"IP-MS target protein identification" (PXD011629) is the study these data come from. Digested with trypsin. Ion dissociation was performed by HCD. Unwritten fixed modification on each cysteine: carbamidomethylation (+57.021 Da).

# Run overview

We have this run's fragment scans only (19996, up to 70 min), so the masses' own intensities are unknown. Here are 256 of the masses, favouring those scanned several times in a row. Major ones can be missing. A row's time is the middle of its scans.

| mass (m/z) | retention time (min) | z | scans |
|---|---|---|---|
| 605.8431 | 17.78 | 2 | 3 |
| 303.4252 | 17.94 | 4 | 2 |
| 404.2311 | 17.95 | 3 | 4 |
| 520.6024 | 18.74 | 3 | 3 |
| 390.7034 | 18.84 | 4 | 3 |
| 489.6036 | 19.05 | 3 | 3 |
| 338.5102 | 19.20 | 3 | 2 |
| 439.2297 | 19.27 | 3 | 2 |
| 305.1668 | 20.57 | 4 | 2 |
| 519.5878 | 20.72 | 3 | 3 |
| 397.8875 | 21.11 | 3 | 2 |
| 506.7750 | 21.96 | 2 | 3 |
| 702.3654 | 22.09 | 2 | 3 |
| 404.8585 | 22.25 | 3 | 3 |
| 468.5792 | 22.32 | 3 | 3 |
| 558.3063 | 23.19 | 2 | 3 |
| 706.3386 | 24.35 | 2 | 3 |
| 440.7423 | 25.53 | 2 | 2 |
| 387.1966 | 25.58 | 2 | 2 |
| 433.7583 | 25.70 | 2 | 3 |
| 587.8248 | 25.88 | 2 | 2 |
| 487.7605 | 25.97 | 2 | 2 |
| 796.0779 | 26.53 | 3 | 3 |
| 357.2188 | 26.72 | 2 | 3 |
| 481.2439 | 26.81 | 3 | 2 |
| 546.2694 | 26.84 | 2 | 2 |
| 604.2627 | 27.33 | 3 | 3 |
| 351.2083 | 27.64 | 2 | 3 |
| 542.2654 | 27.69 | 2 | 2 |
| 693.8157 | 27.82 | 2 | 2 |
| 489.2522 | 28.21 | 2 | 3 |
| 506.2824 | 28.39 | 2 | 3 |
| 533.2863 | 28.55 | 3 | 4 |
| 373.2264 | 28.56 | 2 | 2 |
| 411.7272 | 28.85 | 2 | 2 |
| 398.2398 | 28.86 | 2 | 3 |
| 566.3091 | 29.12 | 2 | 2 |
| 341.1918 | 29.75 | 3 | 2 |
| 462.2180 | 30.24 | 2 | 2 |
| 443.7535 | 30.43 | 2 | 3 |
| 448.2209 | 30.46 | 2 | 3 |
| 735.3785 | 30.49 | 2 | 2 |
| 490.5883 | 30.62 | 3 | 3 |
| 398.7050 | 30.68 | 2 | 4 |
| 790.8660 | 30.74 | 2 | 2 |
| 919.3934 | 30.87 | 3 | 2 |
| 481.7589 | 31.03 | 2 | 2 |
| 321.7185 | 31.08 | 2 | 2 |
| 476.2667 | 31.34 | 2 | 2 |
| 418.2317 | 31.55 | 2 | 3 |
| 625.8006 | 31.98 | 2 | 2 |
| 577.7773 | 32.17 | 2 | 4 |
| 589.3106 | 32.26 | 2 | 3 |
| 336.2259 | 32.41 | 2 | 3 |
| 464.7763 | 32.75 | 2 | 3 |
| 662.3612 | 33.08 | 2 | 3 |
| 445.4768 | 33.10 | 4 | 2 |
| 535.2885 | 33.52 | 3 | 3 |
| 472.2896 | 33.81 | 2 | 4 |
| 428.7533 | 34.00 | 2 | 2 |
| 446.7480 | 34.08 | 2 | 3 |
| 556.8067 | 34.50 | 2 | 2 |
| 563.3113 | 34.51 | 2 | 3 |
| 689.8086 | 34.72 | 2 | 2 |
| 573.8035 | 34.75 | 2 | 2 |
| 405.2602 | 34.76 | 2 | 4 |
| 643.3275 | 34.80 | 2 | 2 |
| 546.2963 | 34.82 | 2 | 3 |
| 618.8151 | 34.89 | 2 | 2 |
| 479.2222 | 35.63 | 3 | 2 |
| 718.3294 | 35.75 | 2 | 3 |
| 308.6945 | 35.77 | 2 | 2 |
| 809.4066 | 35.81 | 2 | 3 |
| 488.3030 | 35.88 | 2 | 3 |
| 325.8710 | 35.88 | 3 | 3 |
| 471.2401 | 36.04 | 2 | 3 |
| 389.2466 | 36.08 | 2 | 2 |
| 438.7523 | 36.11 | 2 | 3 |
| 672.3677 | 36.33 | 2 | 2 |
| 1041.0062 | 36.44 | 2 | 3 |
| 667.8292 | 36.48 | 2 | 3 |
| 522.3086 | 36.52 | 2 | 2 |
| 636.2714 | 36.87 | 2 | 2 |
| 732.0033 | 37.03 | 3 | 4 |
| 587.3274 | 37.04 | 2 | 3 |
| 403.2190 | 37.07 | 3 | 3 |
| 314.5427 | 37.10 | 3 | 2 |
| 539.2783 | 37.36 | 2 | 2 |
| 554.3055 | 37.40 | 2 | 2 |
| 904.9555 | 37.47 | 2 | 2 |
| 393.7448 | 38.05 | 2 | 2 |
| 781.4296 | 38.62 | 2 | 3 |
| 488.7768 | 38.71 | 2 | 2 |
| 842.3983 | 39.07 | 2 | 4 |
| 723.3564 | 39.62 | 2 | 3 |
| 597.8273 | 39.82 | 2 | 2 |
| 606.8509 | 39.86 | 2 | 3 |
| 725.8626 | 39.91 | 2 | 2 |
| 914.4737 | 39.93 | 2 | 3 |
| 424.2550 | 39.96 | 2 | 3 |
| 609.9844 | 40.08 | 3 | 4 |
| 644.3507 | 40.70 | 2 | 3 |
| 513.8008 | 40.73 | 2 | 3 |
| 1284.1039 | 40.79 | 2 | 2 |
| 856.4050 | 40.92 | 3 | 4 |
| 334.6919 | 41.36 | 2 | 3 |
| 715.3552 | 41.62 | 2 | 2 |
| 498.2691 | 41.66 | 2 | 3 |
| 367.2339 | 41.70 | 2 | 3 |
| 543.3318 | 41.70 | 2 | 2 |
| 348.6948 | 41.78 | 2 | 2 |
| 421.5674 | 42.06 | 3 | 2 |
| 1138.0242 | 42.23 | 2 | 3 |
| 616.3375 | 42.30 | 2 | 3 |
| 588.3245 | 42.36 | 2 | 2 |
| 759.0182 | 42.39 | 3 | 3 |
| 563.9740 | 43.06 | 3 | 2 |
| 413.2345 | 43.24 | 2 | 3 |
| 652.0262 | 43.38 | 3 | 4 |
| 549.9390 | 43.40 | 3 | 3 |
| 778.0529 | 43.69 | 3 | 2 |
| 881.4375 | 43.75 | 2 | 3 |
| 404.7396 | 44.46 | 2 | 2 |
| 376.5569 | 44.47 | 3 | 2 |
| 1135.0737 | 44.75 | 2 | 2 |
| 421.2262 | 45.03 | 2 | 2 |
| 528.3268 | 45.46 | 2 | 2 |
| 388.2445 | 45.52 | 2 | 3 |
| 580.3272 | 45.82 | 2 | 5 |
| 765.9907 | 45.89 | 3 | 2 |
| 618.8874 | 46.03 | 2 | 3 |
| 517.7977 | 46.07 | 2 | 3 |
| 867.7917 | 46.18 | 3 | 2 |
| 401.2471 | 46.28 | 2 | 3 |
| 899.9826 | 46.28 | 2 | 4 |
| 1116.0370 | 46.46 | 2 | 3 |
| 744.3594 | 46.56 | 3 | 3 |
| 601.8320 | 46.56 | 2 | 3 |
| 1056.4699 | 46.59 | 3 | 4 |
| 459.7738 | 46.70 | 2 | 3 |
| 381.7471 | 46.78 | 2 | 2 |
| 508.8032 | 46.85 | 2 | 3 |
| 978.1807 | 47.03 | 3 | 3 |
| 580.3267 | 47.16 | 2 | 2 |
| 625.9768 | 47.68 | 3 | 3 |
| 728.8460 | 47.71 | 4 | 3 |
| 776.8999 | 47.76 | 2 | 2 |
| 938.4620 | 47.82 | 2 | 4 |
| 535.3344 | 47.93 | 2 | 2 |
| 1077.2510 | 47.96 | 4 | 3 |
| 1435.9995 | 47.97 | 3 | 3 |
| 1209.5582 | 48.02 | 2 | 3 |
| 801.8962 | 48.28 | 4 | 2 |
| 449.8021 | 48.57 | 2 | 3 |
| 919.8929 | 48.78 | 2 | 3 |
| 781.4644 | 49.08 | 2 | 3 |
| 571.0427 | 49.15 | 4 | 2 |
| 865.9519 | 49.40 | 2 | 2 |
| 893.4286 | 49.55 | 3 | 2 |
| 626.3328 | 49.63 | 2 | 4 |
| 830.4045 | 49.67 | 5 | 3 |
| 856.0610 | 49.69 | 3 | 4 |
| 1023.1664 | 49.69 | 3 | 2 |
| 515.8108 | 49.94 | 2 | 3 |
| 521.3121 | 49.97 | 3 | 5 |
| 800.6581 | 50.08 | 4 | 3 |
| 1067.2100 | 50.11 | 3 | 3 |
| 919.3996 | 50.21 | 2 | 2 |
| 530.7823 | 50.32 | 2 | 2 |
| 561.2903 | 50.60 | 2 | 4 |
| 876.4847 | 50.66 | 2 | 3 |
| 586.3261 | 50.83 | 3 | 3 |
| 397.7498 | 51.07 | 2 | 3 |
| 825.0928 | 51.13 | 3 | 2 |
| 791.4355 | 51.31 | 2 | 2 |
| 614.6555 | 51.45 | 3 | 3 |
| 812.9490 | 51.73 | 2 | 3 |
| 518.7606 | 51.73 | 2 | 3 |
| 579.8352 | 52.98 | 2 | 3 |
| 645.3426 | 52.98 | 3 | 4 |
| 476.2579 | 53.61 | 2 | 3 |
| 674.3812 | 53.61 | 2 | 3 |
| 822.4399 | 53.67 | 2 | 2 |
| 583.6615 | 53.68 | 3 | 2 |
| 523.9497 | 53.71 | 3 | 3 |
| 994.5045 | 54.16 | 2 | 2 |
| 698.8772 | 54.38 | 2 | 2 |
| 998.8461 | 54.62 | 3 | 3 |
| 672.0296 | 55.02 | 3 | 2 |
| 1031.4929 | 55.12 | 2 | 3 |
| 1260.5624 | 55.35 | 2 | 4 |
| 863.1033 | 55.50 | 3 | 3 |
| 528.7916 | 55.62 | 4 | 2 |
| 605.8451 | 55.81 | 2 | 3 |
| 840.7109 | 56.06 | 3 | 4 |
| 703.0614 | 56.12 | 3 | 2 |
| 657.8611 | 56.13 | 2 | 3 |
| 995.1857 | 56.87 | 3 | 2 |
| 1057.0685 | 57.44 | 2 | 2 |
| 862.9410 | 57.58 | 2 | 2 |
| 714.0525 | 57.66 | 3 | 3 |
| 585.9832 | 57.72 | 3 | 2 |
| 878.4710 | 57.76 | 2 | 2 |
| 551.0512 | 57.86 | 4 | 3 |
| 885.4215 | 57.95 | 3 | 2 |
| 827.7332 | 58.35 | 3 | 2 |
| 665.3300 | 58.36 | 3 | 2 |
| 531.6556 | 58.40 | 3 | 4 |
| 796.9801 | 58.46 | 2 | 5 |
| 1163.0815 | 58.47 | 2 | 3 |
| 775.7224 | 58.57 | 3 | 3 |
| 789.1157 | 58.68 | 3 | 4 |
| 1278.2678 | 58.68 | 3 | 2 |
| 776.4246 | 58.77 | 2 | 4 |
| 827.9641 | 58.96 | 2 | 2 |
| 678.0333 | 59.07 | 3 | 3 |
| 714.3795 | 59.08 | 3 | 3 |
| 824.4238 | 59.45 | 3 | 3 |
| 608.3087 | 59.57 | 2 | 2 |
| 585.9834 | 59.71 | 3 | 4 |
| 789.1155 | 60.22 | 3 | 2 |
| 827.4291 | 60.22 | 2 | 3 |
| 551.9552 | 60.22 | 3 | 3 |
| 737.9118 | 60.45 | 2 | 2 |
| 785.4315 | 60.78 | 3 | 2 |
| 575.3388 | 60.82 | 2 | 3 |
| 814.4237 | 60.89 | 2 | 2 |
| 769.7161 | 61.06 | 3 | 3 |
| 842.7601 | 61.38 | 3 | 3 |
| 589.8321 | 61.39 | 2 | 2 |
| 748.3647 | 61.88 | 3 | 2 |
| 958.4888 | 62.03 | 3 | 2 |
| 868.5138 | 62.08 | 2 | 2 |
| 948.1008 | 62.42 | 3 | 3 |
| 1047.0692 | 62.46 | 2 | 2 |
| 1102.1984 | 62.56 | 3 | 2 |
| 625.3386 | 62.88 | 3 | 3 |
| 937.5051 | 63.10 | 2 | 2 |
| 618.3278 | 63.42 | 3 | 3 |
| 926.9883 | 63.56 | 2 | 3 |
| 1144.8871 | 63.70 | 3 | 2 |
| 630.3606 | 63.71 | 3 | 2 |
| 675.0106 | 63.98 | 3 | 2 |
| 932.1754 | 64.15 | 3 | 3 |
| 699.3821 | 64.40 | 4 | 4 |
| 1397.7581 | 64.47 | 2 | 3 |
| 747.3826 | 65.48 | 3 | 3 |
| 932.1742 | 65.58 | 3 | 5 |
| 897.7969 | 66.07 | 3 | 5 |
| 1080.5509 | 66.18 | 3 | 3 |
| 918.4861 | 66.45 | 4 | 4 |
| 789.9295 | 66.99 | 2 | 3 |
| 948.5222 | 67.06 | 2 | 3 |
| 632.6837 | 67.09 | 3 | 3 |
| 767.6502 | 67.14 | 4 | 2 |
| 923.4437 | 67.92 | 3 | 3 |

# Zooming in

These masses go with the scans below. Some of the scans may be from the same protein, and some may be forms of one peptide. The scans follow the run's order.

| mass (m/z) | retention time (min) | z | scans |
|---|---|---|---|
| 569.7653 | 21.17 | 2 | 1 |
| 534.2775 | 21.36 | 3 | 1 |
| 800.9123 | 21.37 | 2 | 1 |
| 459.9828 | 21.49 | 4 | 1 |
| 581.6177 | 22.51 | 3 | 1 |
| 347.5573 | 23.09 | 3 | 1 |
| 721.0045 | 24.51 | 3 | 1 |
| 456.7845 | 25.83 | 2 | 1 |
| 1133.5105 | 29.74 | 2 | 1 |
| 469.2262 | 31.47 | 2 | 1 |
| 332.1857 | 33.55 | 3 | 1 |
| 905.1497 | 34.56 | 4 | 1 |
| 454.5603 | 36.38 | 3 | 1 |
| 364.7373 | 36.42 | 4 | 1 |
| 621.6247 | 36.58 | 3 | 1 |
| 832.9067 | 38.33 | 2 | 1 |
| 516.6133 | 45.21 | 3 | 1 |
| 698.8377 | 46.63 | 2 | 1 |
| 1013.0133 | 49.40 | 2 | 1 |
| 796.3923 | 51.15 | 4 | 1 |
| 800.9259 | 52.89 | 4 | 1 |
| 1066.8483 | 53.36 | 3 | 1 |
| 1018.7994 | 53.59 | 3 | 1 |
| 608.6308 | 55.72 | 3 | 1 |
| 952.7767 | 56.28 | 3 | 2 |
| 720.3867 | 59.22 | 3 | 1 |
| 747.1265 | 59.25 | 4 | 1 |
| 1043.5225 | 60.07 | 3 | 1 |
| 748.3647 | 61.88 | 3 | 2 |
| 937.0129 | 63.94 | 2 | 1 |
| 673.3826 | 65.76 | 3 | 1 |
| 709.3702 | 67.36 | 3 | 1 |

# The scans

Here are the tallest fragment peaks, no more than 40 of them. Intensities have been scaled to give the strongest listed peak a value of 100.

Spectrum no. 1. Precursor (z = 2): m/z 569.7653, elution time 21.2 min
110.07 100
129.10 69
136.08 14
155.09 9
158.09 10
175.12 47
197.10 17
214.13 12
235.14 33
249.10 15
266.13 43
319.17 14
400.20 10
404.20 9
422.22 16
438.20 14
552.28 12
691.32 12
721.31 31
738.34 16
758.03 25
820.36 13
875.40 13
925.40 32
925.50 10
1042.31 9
Labelled peaks:
m/z 175.12: y1
m/z 319.17: y3
m/z 721.31: y7
m/z 925.40: y9
m/z 214.13: b2
m/z 691.32: b7
m/z 820.36: b8
m/z 158.09: y1-NH3
m/z 197.10: b2-NH3
Putative peptide: GRGFGSEEGSR
Est. probability: 99%

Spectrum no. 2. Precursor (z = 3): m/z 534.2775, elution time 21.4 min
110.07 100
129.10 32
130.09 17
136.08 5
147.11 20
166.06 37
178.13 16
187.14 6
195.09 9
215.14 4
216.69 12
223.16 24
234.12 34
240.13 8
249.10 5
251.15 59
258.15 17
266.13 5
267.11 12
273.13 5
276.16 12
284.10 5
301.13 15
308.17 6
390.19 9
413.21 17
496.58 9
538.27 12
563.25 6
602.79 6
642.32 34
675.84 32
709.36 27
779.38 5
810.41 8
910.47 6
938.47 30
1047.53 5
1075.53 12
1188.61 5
Labelled peaks:
m/z 147.11: y1
m/z 276.16: y2
m/z 413.21: y3
m/z 709.36: y6
m/z 675.84: y12++
m/z 496.58: y13+++
m/z 251.15: b2
m/z 308.17: b3
m/z 1188.61: b11
m/z 129.10: y1-H2O
m/z 130.09: y1-NH3
m/z 258.15: y2-H2O
m/z 223.16: a2
m/z 195.09: HG internal
m/z 249.10: HE-H2O internal
m/z 266.13: QH internal
m/z 267.11: HE internal
m/z 563.25: PAQHE internal
m/z 110.07: imm. H
Putative peptide: LHGAIERDPAQHEK
Est. probability: 90%

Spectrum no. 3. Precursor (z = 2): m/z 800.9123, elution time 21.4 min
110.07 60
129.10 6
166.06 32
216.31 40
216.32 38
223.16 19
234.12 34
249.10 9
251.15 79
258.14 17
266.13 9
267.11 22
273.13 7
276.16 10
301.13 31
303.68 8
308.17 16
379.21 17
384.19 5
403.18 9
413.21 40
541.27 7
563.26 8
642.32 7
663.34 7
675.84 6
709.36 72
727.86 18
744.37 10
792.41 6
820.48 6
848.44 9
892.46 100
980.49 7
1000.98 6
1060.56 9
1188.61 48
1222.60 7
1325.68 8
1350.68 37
Same neutral mass as scan 2, in a different charge state and at about the same time. Recurring here: scan 2's b2, b3, b11, y2, y3, y6 and y12++.
Labelled peaks:
m/z 276.16: y2
m/z 413.21: y3
m/z 541.27: y4
m/z 709.36: y6
m/z 980.49: y8
m/z 1350.68: y12
m/z 675.84: y12++
m/z 744.37: y13++
m/z 251.15: b2
m/z 308.17: b3
m/z 379.21: b4
m/z 892.46: b8
m/z 1060.56: b10
m/z 1188.61: b11
m/z 1325.68: b12
m/z 663.34: b12++
m/z 727.86: b13++
m/z 129.10: y1-H2O
m/z 258.14: y2-H2O
m/z 223.16: a2
m/z 792.41: prec-NH3++
m/z 249.10: HE-H2O internal
m/z 266.13: QH internal
m/z 267.11: HE internal
m/z 563.26: PAQHE internal
m/z 110.07: imm. H
Putative peptide: LHGAIERDPAQHEK
Est. probability: 99%

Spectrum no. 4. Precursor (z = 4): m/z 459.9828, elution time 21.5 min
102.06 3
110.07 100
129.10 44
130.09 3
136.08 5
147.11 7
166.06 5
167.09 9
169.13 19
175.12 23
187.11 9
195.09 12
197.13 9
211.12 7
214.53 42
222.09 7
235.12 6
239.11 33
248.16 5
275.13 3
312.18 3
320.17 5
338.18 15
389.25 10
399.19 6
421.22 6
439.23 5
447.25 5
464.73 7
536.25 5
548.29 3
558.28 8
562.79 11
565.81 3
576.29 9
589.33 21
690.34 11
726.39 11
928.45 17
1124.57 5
Labelled peaks:
m/z 175.12: y1
m/z 312.18: y2
m/z 421.22: b3
m/z 548.29: b8++
m/z 576.29: QRQY internal
m/z 102.06: imm. E
m/z 110.07: imm. H
m/z 136.08: imm. Y
Putative peptide: TYRQRQYVESDVHR
Est. probability: 30%

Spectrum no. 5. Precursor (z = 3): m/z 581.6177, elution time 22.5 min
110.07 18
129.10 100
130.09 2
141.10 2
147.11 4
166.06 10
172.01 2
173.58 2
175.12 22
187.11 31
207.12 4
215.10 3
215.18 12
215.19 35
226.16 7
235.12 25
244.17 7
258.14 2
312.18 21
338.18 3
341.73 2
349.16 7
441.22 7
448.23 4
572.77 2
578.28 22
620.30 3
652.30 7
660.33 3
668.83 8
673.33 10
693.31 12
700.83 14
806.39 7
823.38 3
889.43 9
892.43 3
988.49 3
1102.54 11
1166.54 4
Labelled peaks:
m/z 175.12: y1
m/z 312.18: y2
m/z 441.22: y3
m/z 578.28: y4
m/z 693.31: y5
m/z 806.39: y6
m/z 1166.54: y9
m/z 652.30: y10++
m/z 700.83: y11++
m/z 215.10: b2
m/z 889.43: y7-CH4SO
m/z 988.49: y8-CH4SO
m/z 1102.54: y9-CH4SO
m/z 620.30: y10-CH4SO++
m/z 668.83: y11-CH4SO++
m/z 187.11: a2
m/z 349.16: PHN internal
m/z 448.23: PHNV internal
m/z 110.07: imm. H
Putative peptide: DVKPHNVM[Oxidation]IDHEHR
Est. probability: 99%

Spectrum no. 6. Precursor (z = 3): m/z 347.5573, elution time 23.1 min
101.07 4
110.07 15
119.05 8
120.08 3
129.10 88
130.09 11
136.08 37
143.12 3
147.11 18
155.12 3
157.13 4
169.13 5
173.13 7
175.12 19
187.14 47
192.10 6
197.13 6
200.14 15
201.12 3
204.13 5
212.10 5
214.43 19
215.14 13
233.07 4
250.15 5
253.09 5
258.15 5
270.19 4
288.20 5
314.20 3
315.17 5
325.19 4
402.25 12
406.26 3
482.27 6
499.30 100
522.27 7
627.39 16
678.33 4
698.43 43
Labelled peaks:
m/z 175.12: y1
m/z 288.20: y2
m/z 402.25: y3
m/z 499.30: y4
m/z 250.15: y4++
m/z 627.39: y5
m/z 314.20: y5++
m/z 698.43: y6
m/z 406.26: y7++
m/z 270.19: y2-H2O
m/z 482.27: y4-NH3
m/z 325.19: PNI internal
Putative peptide: KTLAKPNIR
Est. probability: 99%

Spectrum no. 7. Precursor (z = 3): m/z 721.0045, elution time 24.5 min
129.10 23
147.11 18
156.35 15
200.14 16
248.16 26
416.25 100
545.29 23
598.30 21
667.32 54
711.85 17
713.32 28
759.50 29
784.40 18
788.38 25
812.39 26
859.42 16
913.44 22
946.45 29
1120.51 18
Labelled peaks: no assignments
Putative peptide: not identified

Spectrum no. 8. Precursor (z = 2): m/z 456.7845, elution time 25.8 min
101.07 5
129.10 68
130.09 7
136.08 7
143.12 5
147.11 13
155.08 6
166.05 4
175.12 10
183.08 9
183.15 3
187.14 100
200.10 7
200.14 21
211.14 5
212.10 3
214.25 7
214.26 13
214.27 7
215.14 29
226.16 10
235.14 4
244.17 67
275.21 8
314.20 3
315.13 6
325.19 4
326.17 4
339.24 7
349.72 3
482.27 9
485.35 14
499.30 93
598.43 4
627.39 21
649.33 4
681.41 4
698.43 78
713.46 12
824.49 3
Compared with scan 6, this peptide measures about 128.10 Da lighter. The peaks in common include that scan's y1, y4, y5, y5++ and y6.
Labelled peaks:
m/z 175.12: y1
m/z 499.30: y4
m/z 627.39: y5
m/z 314.20: y5++
m/z 698.43: y6
m/z 349.72: y6++
m/z 215.14: b2
m/z 482.27: y4-NH3
m/z 681.41: y6-NH3
m/z 187.14: a2
m/z 200.14: AK internal
m/z 212.10: PN internal
m/z 226.16: KP internal
m/z 325.19: PNI internal
Putative peptide: TLAKPNIR
Est. probability: 99%

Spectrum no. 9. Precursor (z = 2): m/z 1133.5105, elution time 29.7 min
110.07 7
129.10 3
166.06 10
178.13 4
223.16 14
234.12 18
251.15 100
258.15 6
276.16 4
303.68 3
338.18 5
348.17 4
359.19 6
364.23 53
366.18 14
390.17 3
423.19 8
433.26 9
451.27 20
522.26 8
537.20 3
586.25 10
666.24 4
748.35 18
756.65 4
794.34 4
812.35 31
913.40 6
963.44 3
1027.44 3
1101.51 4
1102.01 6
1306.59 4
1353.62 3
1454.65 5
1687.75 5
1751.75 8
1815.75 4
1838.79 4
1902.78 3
Labelled peaks:
m/z 276.16: y2
m/z 423.19: y3
m/z 586.25: y4
m/z 812.35: y6
m/z 913.40: y7
m/z 1027.44: y8
m/z 1815.75: y15
m/z 1902.78: y16
m/z 251.15: b2
m/z 364.23: b3
m/z 451.27: b4
m/z 1353.62: b12
m/z 129.10: y1-H2O
m/z 258.15: y2-H2O
m/z 359.19: y3-CH4SO
m/z 522.26: y4-CH4SO
m/z 748.35: y6-CH4SO
m/z 794.34: y6-H2O
m/z 963.44: y8-CH4SO
m/z 1306.59: y11-CH4SO
m/z 1751.75: y15-CH4SO
m/z 1838.79: y16-CH4SO
m/z 433.26: b4-H2O
m/z 223.16: a2
m/z 1101.51: prec-CH4SO++
m/z 338.18: HIS internal
m/z 390.17: PEY internal
m/z 537.20: PEYM[Oxidation] internal
m/z 666.24: PEYM[Oxidation]E internal
m/z 110.07: imm. H
m/z 1102.01: prec-CH4SO++ isotope
Putative peptide: LHISPSNM[Oxidation]TNQNTPEYM[Oxidation]EK
Est. probability: 99%

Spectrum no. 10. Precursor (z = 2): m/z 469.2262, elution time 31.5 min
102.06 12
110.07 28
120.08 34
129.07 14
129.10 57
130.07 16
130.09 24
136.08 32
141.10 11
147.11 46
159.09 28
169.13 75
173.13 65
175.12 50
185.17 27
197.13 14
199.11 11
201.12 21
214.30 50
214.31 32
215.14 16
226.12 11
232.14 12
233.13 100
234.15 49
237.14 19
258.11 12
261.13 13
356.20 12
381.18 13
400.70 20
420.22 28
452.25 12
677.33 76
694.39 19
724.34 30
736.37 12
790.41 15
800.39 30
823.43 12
Labelled peaks:
m/z 147.11: y1
m/z 234.15: y2
m/z 420.22: y3
m/z 677.33: y6
m/z 790.41: y7
m/z 261.13: b2
m/z 129.10: y1-H2O
m/z 130.09: y1-NH3
m/z 197.13: b2-CH4SO
m/z 233.13: a2
m/z 258.11: GAE internal
m/z 102.06: imm. E
m/z 159.09: imm. W
Putative peptide: M[Oxidation]LGAEWSK
Est. probability: 99%

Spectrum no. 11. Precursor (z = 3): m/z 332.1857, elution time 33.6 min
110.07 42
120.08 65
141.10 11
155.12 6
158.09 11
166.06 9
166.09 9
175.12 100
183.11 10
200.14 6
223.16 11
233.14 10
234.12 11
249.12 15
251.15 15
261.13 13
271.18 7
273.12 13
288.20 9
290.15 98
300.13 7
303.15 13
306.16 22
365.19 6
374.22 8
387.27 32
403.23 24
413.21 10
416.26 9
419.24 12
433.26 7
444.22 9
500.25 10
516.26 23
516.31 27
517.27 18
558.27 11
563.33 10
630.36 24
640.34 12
Labelled peaks:
m/z 175.12: y1
m/z 290.15: y2
m/z 403.23: y3
m/z 517.27: y4
m/z 630.36: y5
m/z 365.19: b3
m/z 158.09: y1-NH3
m/z 273.12: y2-NH3
m/z 500.25: y4-NH3
m/z 200.14: a2
m/z 223.16: IH-CO internal
m/z 251.15: IH internal
m/z 110.07: imm. H
Putative peptide: NIHLNLDR
Est. probability: 99%

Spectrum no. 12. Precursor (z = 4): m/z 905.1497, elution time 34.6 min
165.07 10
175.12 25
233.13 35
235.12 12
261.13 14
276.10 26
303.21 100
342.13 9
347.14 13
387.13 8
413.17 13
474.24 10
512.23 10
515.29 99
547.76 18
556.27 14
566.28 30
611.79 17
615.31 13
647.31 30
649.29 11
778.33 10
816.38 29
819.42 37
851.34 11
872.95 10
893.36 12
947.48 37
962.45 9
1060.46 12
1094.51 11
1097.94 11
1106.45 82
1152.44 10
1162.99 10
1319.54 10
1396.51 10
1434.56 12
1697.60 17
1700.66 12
Labelled peaks:
m/z 175.12: y1
m/z 303.21: y2
m/z 515.29: y4
m/z 816.38: y7
m/z 1060.46: y9
m/z 1319.54: y12
m/z 1434.56: y13
m/z 1700.66: y15
m/z 1106.45: y20++
m/z 1162.99: y21++
m/z 261.13: b2
m/z 566.28: b5
m/z 819.42: b8
m/z 947.48: b9
m/z 474.24: b9++
m/z 1094.51: b10
m/z 547.76: b10++
m/z 611.79: b11++
m/z 647.31: b12++
m/z 1097.94: y20-NH3++
m/z 233.13: a2
m/z 235.12: PH internal
m/z 276.10: QM[Oxidation] internal
m/z 342.13: PED internal
m/z 347.14: M[Oxidation]QA internal
m/z 413.17: PEDA internal
m/z 512.23: PEDAV internal
m/z 649.29: PEDAVH internal
Putative peptide: M[Oxidation]LPHAPGVQM[Oxidation]QAIPEDAVHEDSGDEDGEDPDKR
Est. probability: 99%

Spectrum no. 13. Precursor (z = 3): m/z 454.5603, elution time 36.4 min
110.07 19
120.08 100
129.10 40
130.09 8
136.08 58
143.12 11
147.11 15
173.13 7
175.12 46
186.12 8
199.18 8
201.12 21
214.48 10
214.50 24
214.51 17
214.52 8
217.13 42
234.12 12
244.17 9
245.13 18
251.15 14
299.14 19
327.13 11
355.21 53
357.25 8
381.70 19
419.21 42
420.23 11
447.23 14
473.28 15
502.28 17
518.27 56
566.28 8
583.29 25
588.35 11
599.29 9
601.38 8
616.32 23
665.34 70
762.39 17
Labelled peaks:
m/z 175.12: y1
m/z 419.21: y3
m/z 566.28: y4
m/z 186.12: b2
m/z 583.29: b5
m/z 355.21: y3-CH4SO
m/z 502.28: y4-CH4SO
m/z 616.32: y5-CH4SO
m/z 120.08: imm. F
m/z 136.08: imm. Y
Putative peptide: GKYYAVNFPM[Oxidation]R
Est. probability: 99%

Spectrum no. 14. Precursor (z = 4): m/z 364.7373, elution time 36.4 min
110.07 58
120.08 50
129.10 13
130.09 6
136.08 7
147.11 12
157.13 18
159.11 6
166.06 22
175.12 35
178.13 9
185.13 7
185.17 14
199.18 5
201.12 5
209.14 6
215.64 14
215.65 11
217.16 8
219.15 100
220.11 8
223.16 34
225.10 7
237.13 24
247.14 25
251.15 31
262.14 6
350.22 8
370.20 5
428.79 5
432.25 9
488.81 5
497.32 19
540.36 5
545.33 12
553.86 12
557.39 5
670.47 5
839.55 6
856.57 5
Labelled peaks:
m/z 175.12: y1
m/z 557.39: y4
m/z 670.47: y5
m/z 856.57: y7
m/z 428.79: y7++
m/z 497.32: y8++
m/z 553.86: y9++
m/z 350.22: b3
m/z 540.36: y4-NH3
m/z 839.55: y7-NH3
m/z 488.81: y8-NH3++
m/z 185.17: a2
m/z 110.07: imm. H
Putative peptide: IVHIHSVIILRR
Est. probability: 99%

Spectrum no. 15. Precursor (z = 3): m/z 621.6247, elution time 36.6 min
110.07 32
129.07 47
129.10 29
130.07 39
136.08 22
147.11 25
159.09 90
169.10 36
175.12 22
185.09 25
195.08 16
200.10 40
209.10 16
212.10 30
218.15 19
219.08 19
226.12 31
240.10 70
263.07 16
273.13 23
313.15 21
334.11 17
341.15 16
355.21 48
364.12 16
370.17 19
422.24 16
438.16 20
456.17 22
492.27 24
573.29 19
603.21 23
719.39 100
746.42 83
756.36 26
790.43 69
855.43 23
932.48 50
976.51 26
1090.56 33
Labelled peaks:
m/z 147.11: y1
m/z 218.15: y2
m/z 355.21: y3
m/z 492.27: y4
m/z 719.39: y7
m/z 790.43: y8
m/z 976.51: y9
m/z 1090.56: y10
m/z 240.10: b2
m/z 341.15: b3
m/z 456.17: b4
m/z 603.21: b5
m/z 129.10: y1-H2O
m/z 438.16: b4-H2O
m/z 212.10: a2
m/z 313.15: a3
m/z 129.07: AG internal
m/z 209.10: HA internal
m/z 219.08: M[Oxidation]A internal
m/z 263.07: DM[Oxidation] internal
m/z 334.11: DM[Oxidation]A internal
m/z 364.12: TDM[Oxidation] internal
m/z 110.07: imm. H
m/z 159.09: imm. W
Putative peptide: [Gln->pyro-Glu]-QQTDM[Oxidation]AVNWAGGLHHAK
Est. probability: 99%

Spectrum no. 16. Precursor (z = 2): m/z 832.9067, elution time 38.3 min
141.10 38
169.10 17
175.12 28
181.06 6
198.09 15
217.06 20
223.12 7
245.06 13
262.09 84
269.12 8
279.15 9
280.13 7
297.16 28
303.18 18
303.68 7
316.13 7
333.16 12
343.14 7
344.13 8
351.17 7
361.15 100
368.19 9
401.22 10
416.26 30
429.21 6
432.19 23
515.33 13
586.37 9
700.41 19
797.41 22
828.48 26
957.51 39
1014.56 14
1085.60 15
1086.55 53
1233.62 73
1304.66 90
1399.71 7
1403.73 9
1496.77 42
Labelled peaks:
m/z 175.12: y1
m/z 303.18: y2
m/z 416.26: y3
m/z 515.33: y4
m/z 586.37: y5
m/z 700.41: y6
m/z 957.51: y8
m/z 1086.55: y9
m/z 1233.62: y10
m/z 1304.66: y11
m/z 1403.73: y12
m/z 262.09: b2
m/z 361.15: b3
m/z 432.19: b4
m/z 198.09: b2-CH4SO
m/z 245.06: b2-NH3
m/z 297.16: b3-CH4SO
m/z 343.14: b3-H2O
m/z 344.13: b3-NH3
m/z 368.19: b4-CH4SO
m/z 333.16: a3
Putative peptide: M[Oxidation]NVAFEEQNAVLQR
Est. probability: 99%
Probable second peptide in the scan: APPGGAEAGEPTTLLQR (2+, m/z 832.93): b2 169.10, y9 1014.56, y10 1085.60, y14 1399.71, y15 1496.77

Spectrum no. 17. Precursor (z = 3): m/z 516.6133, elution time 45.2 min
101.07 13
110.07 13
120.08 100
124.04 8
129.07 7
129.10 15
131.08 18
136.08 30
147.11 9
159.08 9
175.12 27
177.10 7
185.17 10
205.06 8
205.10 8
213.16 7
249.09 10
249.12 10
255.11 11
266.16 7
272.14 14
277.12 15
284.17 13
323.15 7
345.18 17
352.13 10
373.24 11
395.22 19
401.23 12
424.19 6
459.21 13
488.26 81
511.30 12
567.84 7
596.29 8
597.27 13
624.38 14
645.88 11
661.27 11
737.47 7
Labelled peaks:
m/z 147.11: y1
m/z 284.17: y2
m/z 511.30: y4
m/z 624.38: y5
m/z 737.47: y6
m/z 159.08: b2
m/z 129.10: y1-H2O
m/z 266.16: y2-H2O
m/z 131.08: a2
m/z 101.07: imm. Q
m/z 110.07: imm. H
m/z 136.08: imm. Y
Putative peptide: SATM[Oxidation]VAAYLIQVHK
Est. probability: 90%

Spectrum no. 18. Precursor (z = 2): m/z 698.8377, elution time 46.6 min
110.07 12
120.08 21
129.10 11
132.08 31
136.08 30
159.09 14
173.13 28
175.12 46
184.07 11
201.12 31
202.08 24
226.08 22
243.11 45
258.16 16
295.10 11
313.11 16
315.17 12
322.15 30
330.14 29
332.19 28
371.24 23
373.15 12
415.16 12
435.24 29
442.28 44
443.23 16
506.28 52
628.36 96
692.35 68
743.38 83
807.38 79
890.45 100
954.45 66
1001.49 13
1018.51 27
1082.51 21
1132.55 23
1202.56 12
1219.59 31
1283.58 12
Labelled peaks:
m/z 175.12: y1
m/z 322.15: y2
m/z 435.24: y3
m/z 506.28: y4
m/z 692.35: y5
m/z 807.38: y6
m/z 954.45: y7
m/z 1082.51: y8
m/z 1283.58: y10
m/z 201.12: b2
m/z 315.17: b3
m/z 443.23: b4
m/z 258.16: y2-CH4SO
m/z 371.24: y3-CH4SO
m/z 442.28: y4-CH4SO
m/z 628.36: y5-CH4SO
m/z 743.38: y6-CH4SO
m/z 890.45: y7-CH4SO
m/z 1018.51: y8-CH4SO
m/z 1132.55: y9-CH4SO
m/z 1219.59: y10-CH4SO
m/z 173.13: a2
m/z 184.07: SN-H2O internal
m/z 202.08: SN internal
m/z 243.11: NQ internal
m/z 330.14: SNQ internal
m/z 373.15: DWA internal
m/z 120.08: imm. F
m/z 159.09: imm. W
Putative peptide: ISNQFDWALM[Oxidation]R
Est. probability: 99%

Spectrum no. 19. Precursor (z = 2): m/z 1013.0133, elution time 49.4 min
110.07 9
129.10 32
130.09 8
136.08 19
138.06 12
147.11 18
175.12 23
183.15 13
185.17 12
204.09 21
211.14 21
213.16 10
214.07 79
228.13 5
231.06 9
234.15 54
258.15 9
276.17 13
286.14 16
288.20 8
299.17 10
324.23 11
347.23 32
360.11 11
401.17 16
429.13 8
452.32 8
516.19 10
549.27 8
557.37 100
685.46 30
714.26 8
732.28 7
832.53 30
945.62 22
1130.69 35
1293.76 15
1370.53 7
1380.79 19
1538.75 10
Labelled peaks:
m/z 147.11: y1
m/z 234.15: y2
m/z 347.23: y3
m/z 557.37: y5
m/z 685.46: y6
m/z 832.53: y7
m/z 945.62: y8
m/z 1130.69: y10
m/z 1293.76: y11
m/z 1380.79: y12
m/z 286.14: b3
m/z 401.17: b4
m/z 516.19: b5
m/z 732.28: b7
m/z 129.10: y1-H2O
m/z 130.09: y1-NH3
m/z 714.26: b7-H2O
m/z 258.15: a3
m/z 183.15: PI-CO internal
m/z 211.14: PI internal
m/z 231.06: DD internal
m/z 276.17: FK internal
m/z 299.17: GQI internal
m/z 324.23: PII internal
m/z 360.11: DDE internal
m/z 452.32: KPII internal
m/z 136.08: imm. Y
Putative peptide: DGIDDESYGQIFKPIISK
Est. probability: 99%

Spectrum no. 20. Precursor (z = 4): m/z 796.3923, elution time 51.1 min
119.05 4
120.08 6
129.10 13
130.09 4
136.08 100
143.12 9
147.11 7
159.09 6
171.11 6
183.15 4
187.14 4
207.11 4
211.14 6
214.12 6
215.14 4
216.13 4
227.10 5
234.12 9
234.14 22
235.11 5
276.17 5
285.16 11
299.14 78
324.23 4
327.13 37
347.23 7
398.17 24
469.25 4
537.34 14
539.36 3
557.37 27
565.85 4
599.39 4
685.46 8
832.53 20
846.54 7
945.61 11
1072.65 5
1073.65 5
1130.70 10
Compared with scan 19, the neutral mass is about 1157.53 Da heavier. The peaks in common include that scan's y1, y2, y3, y5, y6, y7, y8 and y10.
Labelled peaks:
m/z 147.11: y1
m/z 234.14: y2
m/z 347.23: y3
m/z 557.37: y5
m/z 685.46: y6
m/z 832.53: y7
m/z 945.61: y8
m/z 537.34: y9++
m/z 1130.70: y10
m/z 565.85: y10++
m/z 327.13: b2
m/z 398.17: b3
m/z 129.10: y1-H2O
m/z 130.09: y1-NH3
m/z 216.13: y2-H2O
m/z 539.36: y5-H2O
m/z 299.14: a2
m/z 143.12: AV-CO internal
m/z 171.11: AV internal
m/z 183.15: PI-CO internal
m/z 207.11: YA-CO internal
m/z 211.14: PI internal
m/z 214.12: VN internal
m/z 235.11: YA internal
m/z 276.17: FK internal
m/z 285.16: AVN internal
m/z 324.23: PII internal
m/z 120.08: imm. F
m/z 136.08: imm. Y
Putative peptide: YYAVNFPM[Oxidation]RDGIDDESYGQIFKPIISK
Est. probability: 90%

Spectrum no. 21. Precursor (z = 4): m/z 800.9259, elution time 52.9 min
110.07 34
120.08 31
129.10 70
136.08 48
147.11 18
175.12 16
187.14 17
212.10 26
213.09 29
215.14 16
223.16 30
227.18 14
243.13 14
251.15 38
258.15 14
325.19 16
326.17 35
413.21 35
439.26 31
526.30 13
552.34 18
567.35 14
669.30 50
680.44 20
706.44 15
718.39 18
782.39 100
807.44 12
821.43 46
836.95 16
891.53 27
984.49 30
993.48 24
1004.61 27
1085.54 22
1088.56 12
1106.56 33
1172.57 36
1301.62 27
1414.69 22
Labelled peaks: no assignments
Putative peptide: no peptide assigned

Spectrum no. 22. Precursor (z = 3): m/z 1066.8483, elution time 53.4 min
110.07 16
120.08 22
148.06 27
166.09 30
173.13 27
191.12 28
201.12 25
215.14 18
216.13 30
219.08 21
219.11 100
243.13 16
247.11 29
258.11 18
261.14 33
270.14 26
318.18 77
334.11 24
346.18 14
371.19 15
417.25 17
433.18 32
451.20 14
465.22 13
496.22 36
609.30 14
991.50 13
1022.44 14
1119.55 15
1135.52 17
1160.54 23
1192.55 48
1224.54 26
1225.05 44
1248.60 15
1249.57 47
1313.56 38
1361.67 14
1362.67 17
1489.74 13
Labelled peaks:
m/z 148.06: y1
m/z 261.14: y2
m/z 243.13: b2
m/z 371.19: b3
m/z 991.50: b8
m/z 1119.55: b9
m/z 1248.60: b10
m/z 1361.67: b11
m/z 1489.74: b12
m/z 215.14: a2
m/z 110.07: imm. H
m/z 1362.67: b11 isotope
Putative peptide: LEQNQQHLQELQQEKEELM[Oxidation]QELSSLE at M+1
Est. probability: 90%

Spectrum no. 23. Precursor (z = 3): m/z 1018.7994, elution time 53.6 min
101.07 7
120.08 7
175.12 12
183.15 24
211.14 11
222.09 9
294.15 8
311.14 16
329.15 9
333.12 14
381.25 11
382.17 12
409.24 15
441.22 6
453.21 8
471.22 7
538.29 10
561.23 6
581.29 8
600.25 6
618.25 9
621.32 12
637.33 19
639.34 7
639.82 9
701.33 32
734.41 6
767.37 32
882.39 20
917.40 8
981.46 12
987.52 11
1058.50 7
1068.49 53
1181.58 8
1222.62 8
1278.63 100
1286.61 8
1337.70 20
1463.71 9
Labelled peaks:
m/z 175.12: y1
m/z 581.29: y4
m/z 767.37: y5
m/z 882.39: y6
m/z 981.46: y7
m/z 1068.49: y8
m/z 1181.58: y9
m/z 1278.63: y10
m/z 639.82: y10++
m/z 1463.71: y12
m/z 329.15: b3
m/z 471.22: b5
m/z 618.25: b6
m/z 917.40: b9
m/z 311.14: b3-H2O
m/z 382.17: b4-H2O
m/z 453.21: b5-H2O
m/z 600.25: b6-H2O
m/z 183.15: PI-CO internal
m/z 211.14: PI internal
m/z 333.12: M[Oxidation]GQ internal
m/z 101.07: imm. Q
m/z 120.08: imm. F
Putative peptide: EAQAAM[Oxidation]EGLNGQDLM[Oxidation]GQPISVDWCFVR
Est. probability: 99%

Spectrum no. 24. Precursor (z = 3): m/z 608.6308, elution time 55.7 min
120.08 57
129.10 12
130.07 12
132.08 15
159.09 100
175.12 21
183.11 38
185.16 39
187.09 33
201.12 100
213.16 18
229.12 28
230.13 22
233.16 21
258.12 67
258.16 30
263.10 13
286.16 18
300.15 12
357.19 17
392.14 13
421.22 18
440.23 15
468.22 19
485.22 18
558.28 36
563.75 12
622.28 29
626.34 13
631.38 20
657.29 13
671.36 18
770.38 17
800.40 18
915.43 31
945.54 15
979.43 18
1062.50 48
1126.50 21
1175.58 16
Labelled peaks:
m/z 175.12: y1
m/z 485.22: y3
m/z 622.28: y4
m/z 979.43: y7
m/z 1126.50: y8
m/z 563.75: y8++
m/z 229.12: b2
m/z 300.15: b3
m/z 421.22: y3-CH4SO
m/z 558.28: y4-CH4SO
m/z 671.36: y5-CH4SO
m/z 800.40: y6-CH4SO
m/z 915.43: y7-CH4SO
m/z 1062.50: y8-CH4SO
m/z 1175.58: y9-CH4SO
m/z 468.22: b4-H2O
m/z 201.12: a2
m/z 185.16: VI-CO internal
m/z 213.16: VI internal
m/z 230.13: AW-CO internal
m/z 258.12: AW internal
m/z 258.16: WV-CO internal
m/z 263.10: FD internal
m/z 286.16: WV internal
m/z 357.19: VAW internal
m/z 392.14: FDE internal
m/z 120.08: imm. F
m/z 159.09: imm. W
Putative peptide: EVAWVIFDEIHYM[Oxidation]R
Est. probability: 99%

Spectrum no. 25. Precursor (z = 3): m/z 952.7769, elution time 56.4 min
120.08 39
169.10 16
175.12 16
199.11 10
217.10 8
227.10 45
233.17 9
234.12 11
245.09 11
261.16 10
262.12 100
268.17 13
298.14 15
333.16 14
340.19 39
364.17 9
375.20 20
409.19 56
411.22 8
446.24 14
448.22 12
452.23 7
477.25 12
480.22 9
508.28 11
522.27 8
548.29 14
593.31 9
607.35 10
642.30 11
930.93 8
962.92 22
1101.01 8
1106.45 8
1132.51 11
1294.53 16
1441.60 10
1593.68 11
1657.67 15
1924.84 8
Labelled peaks:
m/z 175.12: y1
m/z 448.22: y4
m/z 642.30: y6
m/z 1106.45: y10
m/z 1294.53: y12
m/z 1441.60: y13
m/z 1657.67: y15
m/z 1924.84: y18
m/z 962.92: y18++
m/z 1132.51: y21++
m/z 262.12: b2
m/z 409.19: b3
m/z 522.27: b4
m/z 593.31: b5
m/z 1593.68: y15-CH4SO
m/z 930.93: y18-CH4SO++
m/z 245.09: b2-NH3
m/z 234.12: a2
m/z 169.10: AP internal
m/z 199.11: PE-CO internal
m/z 227.10: PE internal
m/z 233.17: FL-CO internal
m/z 261.16: FL internal
m/z 268.17: PAV internal
m/z 298.14: APE internal
m/z 340.19: PEL internal
m/z 375.20: NFL internal
m/z 411.22: LAPE internal
m/z 446.24: NFLA internal
m/z 508.28: PELPA internal
m/z 607.35: PELPAV internal
m/z 120.08: imm. F
Putative peptide: FNFLAPELPAVSEFSTSETM[Oxidation]GHSADR
Est. probability: 90%

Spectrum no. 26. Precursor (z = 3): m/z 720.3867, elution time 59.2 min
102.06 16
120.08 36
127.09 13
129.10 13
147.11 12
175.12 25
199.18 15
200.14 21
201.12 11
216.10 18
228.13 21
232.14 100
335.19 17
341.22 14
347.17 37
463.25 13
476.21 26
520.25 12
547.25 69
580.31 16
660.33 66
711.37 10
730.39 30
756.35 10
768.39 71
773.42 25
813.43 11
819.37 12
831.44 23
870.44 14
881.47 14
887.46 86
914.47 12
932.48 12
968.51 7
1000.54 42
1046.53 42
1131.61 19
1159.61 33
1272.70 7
Labelled peaks:
m/z 175.12: y1
m/z 232.14: y2
m/z 347.17: y3
m/z 476.21: y4
m/z 547.25: y5
m/z 660.33: y6
m/z 773.42: y7
m/z 887.46: y8
m/z 1000.54: y9
m/z 520.25: b4
m/z 730.39: b6
m/z 831.44: b7
m/z 932.48: b8
m/z 1046.53: b9
m/z 1159.61: b10
m/z 580.31: b10++
m/z 1272.70: b11
m/z 870.44: y8-NH3
m/z 813.43: b7-H2O
m/z 914.47: b8-H2O
m/z 102.06: a1
m/z 1131.61: a10
m/z 200.14: NL-CO internal
m/z 216.10: TN internal
m/z 228.13: NL internal
m/z 341.22: NLI internal
m/z 120.08: imm. F
Putative peptide: ERFSPLTTNLINLLAEN[Deamidated]GR
Est. probability: 99%

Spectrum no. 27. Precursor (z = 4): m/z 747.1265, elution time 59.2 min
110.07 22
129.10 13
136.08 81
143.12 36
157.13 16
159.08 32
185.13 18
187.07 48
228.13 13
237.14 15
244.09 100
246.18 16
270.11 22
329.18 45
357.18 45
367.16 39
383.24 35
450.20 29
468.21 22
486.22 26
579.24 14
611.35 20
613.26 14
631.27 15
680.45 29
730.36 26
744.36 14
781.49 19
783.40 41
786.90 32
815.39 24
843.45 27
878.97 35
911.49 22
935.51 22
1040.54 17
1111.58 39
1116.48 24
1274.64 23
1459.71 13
Labelled peaks:
m/z 246.18: y2
m/z 383.24: y3
m/z 611.35: y5
m/z 783.40: y7
m/z 911.49: y8
m/z 1040.54: y9
m/z 1111.58: y10
m/z 1274.64: y11
m/z 1459.71: y13
m/z 730.36: y13++
m/z 786.90: y14++
m/z 843.45: y15++
m/z 878.97: y16++
m/z 935.51: y17++
m/z 187.07: b2
m/z 244.09: b3
m/z 357.18: b4
m/z 486.22: b5
m/z 1116.48: b11
m/z 129.10: y1-H2O
m/z 468.21: b5-H2O
m/z 159.08: a2
m/z 329.18: a4
m/z 157.13: LA-CO internal
m/z 185.13: LA internal
m/z 228.13: LN internal
m/z 237.14: HV internal
m/z 270.11: GPD internal
m/z 367.16: PGPD internal
m/z 631.27: PGPDTY internal
m/z 110.07: imm. H
m/z 136.08: imm. Y
Putative peptide: DAGIEPGPDTYLALLNAYAEKGDIDHVK
Est. probability: 99%

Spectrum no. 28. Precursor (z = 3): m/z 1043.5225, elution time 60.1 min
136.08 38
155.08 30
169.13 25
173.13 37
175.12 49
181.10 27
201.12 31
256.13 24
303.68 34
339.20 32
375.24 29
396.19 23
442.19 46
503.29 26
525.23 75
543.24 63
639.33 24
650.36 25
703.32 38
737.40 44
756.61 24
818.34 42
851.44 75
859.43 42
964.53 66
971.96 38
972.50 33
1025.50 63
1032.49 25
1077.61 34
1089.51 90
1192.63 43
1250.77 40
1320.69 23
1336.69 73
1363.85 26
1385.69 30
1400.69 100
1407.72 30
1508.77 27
Labelled peaks:
m/z 175.12: y1
m/z 375.24: y3
m/z 503.29: y4
m/z 650.36: y5
m/z 737.40: y6
m/z 851.44: y7
m/z 964.53: y8
m/z 1077.61: y9
m/z 1192.63: y10
m/z 1320.69: y11
m/z 1407.72: y12
m/z 1508.77: y13
m/z 1385.69: b12
m/z 256.13: GPT internal
m/z 339.20: PIQ internal
m/z 136.08: imm. Y
Putative peptide: YYHGPTPIQSLQYATSQDIINSFQSIR at M+1
Est. probability: 90%

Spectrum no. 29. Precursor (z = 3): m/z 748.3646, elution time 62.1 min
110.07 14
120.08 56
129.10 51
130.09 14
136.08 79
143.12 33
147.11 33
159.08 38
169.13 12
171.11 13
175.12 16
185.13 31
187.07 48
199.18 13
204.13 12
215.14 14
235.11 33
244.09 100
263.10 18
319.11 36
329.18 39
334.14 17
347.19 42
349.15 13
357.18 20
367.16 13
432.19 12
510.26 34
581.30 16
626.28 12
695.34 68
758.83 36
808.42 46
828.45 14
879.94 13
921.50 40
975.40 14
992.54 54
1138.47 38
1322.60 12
Compared with scan 27, this peptide measures about 742.40 Da lighter. The peaks in common include scan 27's b2, b3 and b4.
Labelled peaks:
m/z 147.11: y1
m/z 347.19: y3
m/z 510.26: y4
m/z 581.30: y5
m/z 695.34: y6
m/z 808.42: y7
m/z 921.50: y8
m/z 992.54: y9
m/z 187.07: b2
m/z 244.09: b3
m/z 357.18: b4
m/z 975.40: b10
m/z 1138.47: b11
m/z 1322.60: b13
m/z 129.10: y1-H2O
m/z 130.09: y1-NH3
m/z 329.18: y3-H2O
m/z 159.08: a2
m/z 143.12: GI-CO internal
m/z 171.11: GI internal
m/z 185.13: LA internal
m/z 235.11: AY internal
m/z 349.15: NAY internal
m/z 367.16: PGPD internal
m/z 136.08: imm. Y
Putative peptide: DAGIEPGPDTYLALLNAYAEK with a sodium ion in place of a proton (+21.982 Da); the site is not settled
Est. probability: 90%

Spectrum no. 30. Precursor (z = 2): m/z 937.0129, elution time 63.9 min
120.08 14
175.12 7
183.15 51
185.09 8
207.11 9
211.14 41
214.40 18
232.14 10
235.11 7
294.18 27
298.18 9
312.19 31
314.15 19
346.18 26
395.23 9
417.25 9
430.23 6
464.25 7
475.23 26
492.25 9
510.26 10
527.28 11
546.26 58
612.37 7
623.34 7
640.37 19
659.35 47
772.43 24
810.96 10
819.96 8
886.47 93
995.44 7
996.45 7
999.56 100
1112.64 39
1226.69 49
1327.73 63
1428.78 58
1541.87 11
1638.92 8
Labelled peaks:
m/z 175.12: y1
m/z 232.14: y2
m/z 346.18: y3
m/z 475.23: y4
m/z 546.26: y5
m/z 659.35: y6
m/z 772.43: y7
m/z 886.47: y8
m/z 999.56: y9
m/z 1112.64: y10
m/z 1226.69: y11
m/z 1327.73: y12
m/z 1428.78: y13
m/z 1541.87: y14
m/z 1638.92: y15
m/z 819.96: y15++
m/z 235.11: b2
m/z 810.96: y15-H2O++
m/z 314.15: b3-H2O
m/z 207.11: a2
m/z 183.15: PL-CO internal
m/z 185.09: SP internal
m/z 211.14: PL internal
m/z 294.18: PLT-H2O internal
m/z 298.18: SPL internal
m/z 312.19: PLT internal
m/z 430.23: LTTN internal
m/z 527.28: PLTTN internal
m/z 640.37: PLTTNL internal
m/z 120.08: imm. F
Putative peptide: FSPLTTNLINLLAENGR
Est. probability: 99%

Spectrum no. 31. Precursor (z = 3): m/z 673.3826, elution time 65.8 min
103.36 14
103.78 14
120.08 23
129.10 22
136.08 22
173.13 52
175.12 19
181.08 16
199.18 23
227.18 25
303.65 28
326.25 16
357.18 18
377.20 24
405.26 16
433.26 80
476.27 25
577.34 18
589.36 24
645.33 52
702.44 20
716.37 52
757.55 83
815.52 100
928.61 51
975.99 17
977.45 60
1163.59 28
Labelled peaks:
m/z 377.20: y3
m/z 476.27: y4
m/z 589.36: y5
m/z 702.44: y6
m/z 815.52: y7
m/z 928.61: y8
m/z 433.26: b3
m/z 645.33: b5
m/z 716.37: b6
m/z 977.45: b8
m/z 129.10: y1-H2O
m/z 405.26: a3
m/z 199.18: LI-CO internal
m/z 227.18: LI internal
m/z 326.25: LLV internal
m/z 136.08: imm. Y
Putative peptide: RYIPDAM[Oxidation]NLILLLVTEK
Est. probability: 99%

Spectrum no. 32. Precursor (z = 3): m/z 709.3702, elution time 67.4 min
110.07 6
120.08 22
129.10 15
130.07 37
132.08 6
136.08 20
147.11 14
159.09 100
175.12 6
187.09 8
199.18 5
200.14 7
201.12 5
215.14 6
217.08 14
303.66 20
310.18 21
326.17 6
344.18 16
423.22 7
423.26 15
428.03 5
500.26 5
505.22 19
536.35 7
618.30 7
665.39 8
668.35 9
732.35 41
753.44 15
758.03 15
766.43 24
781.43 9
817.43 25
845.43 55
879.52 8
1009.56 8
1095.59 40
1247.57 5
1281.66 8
Labelled peaks:
m/z 147.11: y1
m/z 310.18: y2
m/z 423.26: y3
m/z 536.35: y4
m/z 665.39: y5
m/z 766.43: y6
m/z 879.52: y7
m/z 1095.59: y9
m/z 1281.66: y10
m/z 505.22: b4
m/z 618.30: b5
m/z 732.35: b6
m/z 845.43: b7
m/z 423.22: b7++
m/z 1247.57: b10
m/z 129.10: y1-H2O
m/z 187.09: b3-H2O++
m/z 668.35: b6-CH4SO
m/z 781.43: b7-CH4SO
m/z 817.43: a7
m/z 215.14: IT internal
m/z 217.08: SE internal
m/z 326.17: EIT-H2O internal
m/z 344.18: EIT internal
m/z 136.08: imm. Y
m/z 159.09: imm. W
Putative peptide: RSM[Oxidation]NINLWSEITELLYK
Est. probability: 99%

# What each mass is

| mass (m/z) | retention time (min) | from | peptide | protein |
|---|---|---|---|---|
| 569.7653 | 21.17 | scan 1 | GRGFGSEEGSR | RBM8A |
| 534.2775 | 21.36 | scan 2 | LHGAIERDPAQHEK | HMG20B |
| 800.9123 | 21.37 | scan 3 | LHGAIERDPAQHEK | HMG20B |
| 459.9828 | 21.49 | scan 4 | TYRQRQYVESDVHR (only a guess) | - |
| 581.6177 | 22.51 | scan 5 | DVKPHNVM[Oxidation]IDHEHR | CSNK2A1 (or a close relative) |
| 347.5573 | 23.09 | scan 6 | KTLAKPNIR | HADHB |
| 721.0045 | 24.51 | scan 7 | unassigned | - |
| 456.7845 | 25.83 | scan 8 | TLAKPNIR | HADHB |
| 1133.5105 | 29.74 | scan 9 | LHISPSNM[Oxidation]TNQNTPEYM[Oxidation]EK | HDAC2 |
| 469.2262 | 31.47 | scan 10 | M[Oxidation]LGAEWSK | HMG20B |
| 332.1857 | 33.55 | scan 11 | NIHLNLDR | RBM8A |
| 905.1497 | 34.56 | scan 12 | M[Oxidation]LPHAPGVQM[Oxidation]QAIPEDAVHEDSGDEDGEDPDKR | HDAC2 |
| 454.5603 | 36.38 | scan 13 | GKYYAVNFPM[Oxidation]R | HDAC2 |
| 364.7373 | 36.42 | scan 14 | IVHIHSVIILRR | BRCC3 |
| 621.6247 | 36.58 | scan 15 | [Gln->pyro-Glu]-QQTDM[Oxidation]AVNWAGGLHHAK | HDAC2 |
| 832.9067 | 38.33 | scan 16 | M[Oxidation]NVAFEEQNAVLQR | HMG20B |
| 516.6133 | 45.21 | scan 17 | SATM[Oxidation]VAAYLIQVHK | PTPMT1 |
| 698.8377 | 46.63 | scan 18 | ISNQFDWALM[Oxidation]R | LRPPRC |
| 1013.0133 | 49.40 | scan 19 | DGIDDESYGQIFKPIISK | HDAC2 |
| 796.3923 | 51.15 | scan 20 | YYAVNFPM[Oxidation]RDGIDDESYGQIFKPIISK | HDAC2 |
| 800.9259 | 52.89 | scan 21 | unassigned | - |
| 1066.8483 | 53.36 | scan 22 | LEQNQQHLQELQQEKEELM[Oxidation]QELSSLE at M+1 | BRCC3 |
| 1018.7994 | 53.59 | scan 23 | EAQAAM[Oxidation]EGLNGQDLM[Oxidation]GQPISVDWCFVR | RBM8A |
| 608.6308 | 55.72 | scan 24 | EVAWVIFDEIHYM[Oxidation]R | MTREX |
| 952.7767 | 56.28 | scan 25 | FNFLAPELPAVSEFSTSETM[Oxidation]GHSADR | HADHB |
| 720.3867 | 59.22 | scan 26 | ERFSPLTTNLINLLAEN[Deamidated]GR | ATP5PO |
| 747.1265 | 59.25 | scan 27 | DAGIEPGPDTYLALLNAYAEKGDIDHVK | LRPPRC |
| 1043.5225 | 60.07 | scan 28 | YYHGPTPIQSLQYATSQDIINSFQSIR at M+1 | - |
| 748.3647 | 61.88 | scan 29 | DAGIEPGPDTYLALLNAYAEK with a sodium ion in place of a proton (+21.982 Da); the site is not settled | LRPPRC |
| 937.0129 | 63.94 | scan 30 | FSPLTTNLINLLAENGR | ATP5PO |
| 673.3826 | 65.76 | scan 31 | RYIPDAM[Oxidation]NLILLLVTEK | LRPPRC |
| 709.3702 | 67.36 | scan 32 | RSM[Oxidation]NINLWSEITELLYK | LRPPRC |

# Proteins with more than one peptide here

- Scans 1, 11 and 23: 3 peptides of RNA-binding protein 8A (RBM8A, Q9Y5S9, Homo sapiens). These scans cover residues 37-47, 101-108 and 126-152 of its 174 residues.
- Scans 2, 3, 10 and 16: 3 peptides of SWI/SNF-related matrix-associated actin-dependent regulator of chromatin subfamily E member 1-related (HMG20B, Q9P0W2, Homo sapiens). These scans cover residues 103-110, 209-222 and 287-300 of its 317 residues.
- Scans 6, 8 and 25: 3 peptides of Trifunctional enzyme subunit beta, mitochondrial (HADHB, P55084, Homo sapiens). These scans cover residues 44-52 and 204-229 of its 474 residues.
- Scans 9, 12, 13, 15, 19 and 20: 6 peptides of Histone deacetylase 2 (HDAC2, Q92769, Homo sapiens). These scans cover residues 128-144, 220-248, 344-362 and 373-405 of its 488 residues.
- Scans 14 and 22: 2 peptides of Lys-63-specific deubiquitinase BRCC36 (BRCC3, P46736, Homo sapiens). These scans cover residues 71-82 and 291-316 of its 316 residues.
- Scans 18, 27, 29, 31 and 32: 5 peptides of Leucine-rich PPR motif-containing protein, mitochondrial (LRPPRC, P42704, Homo sapiens). These scans cover residues 79-89, 260-287, 333-349 and 550-566 of its 1394 residues.
- Scans 26 and 30: 2 peptides of ATP synthase peripheral stalk subunit OSCP, mitochondrial (ATP5PO, P48047, Homo sapiens). These scans cover residues 99-117 of its 213 residues.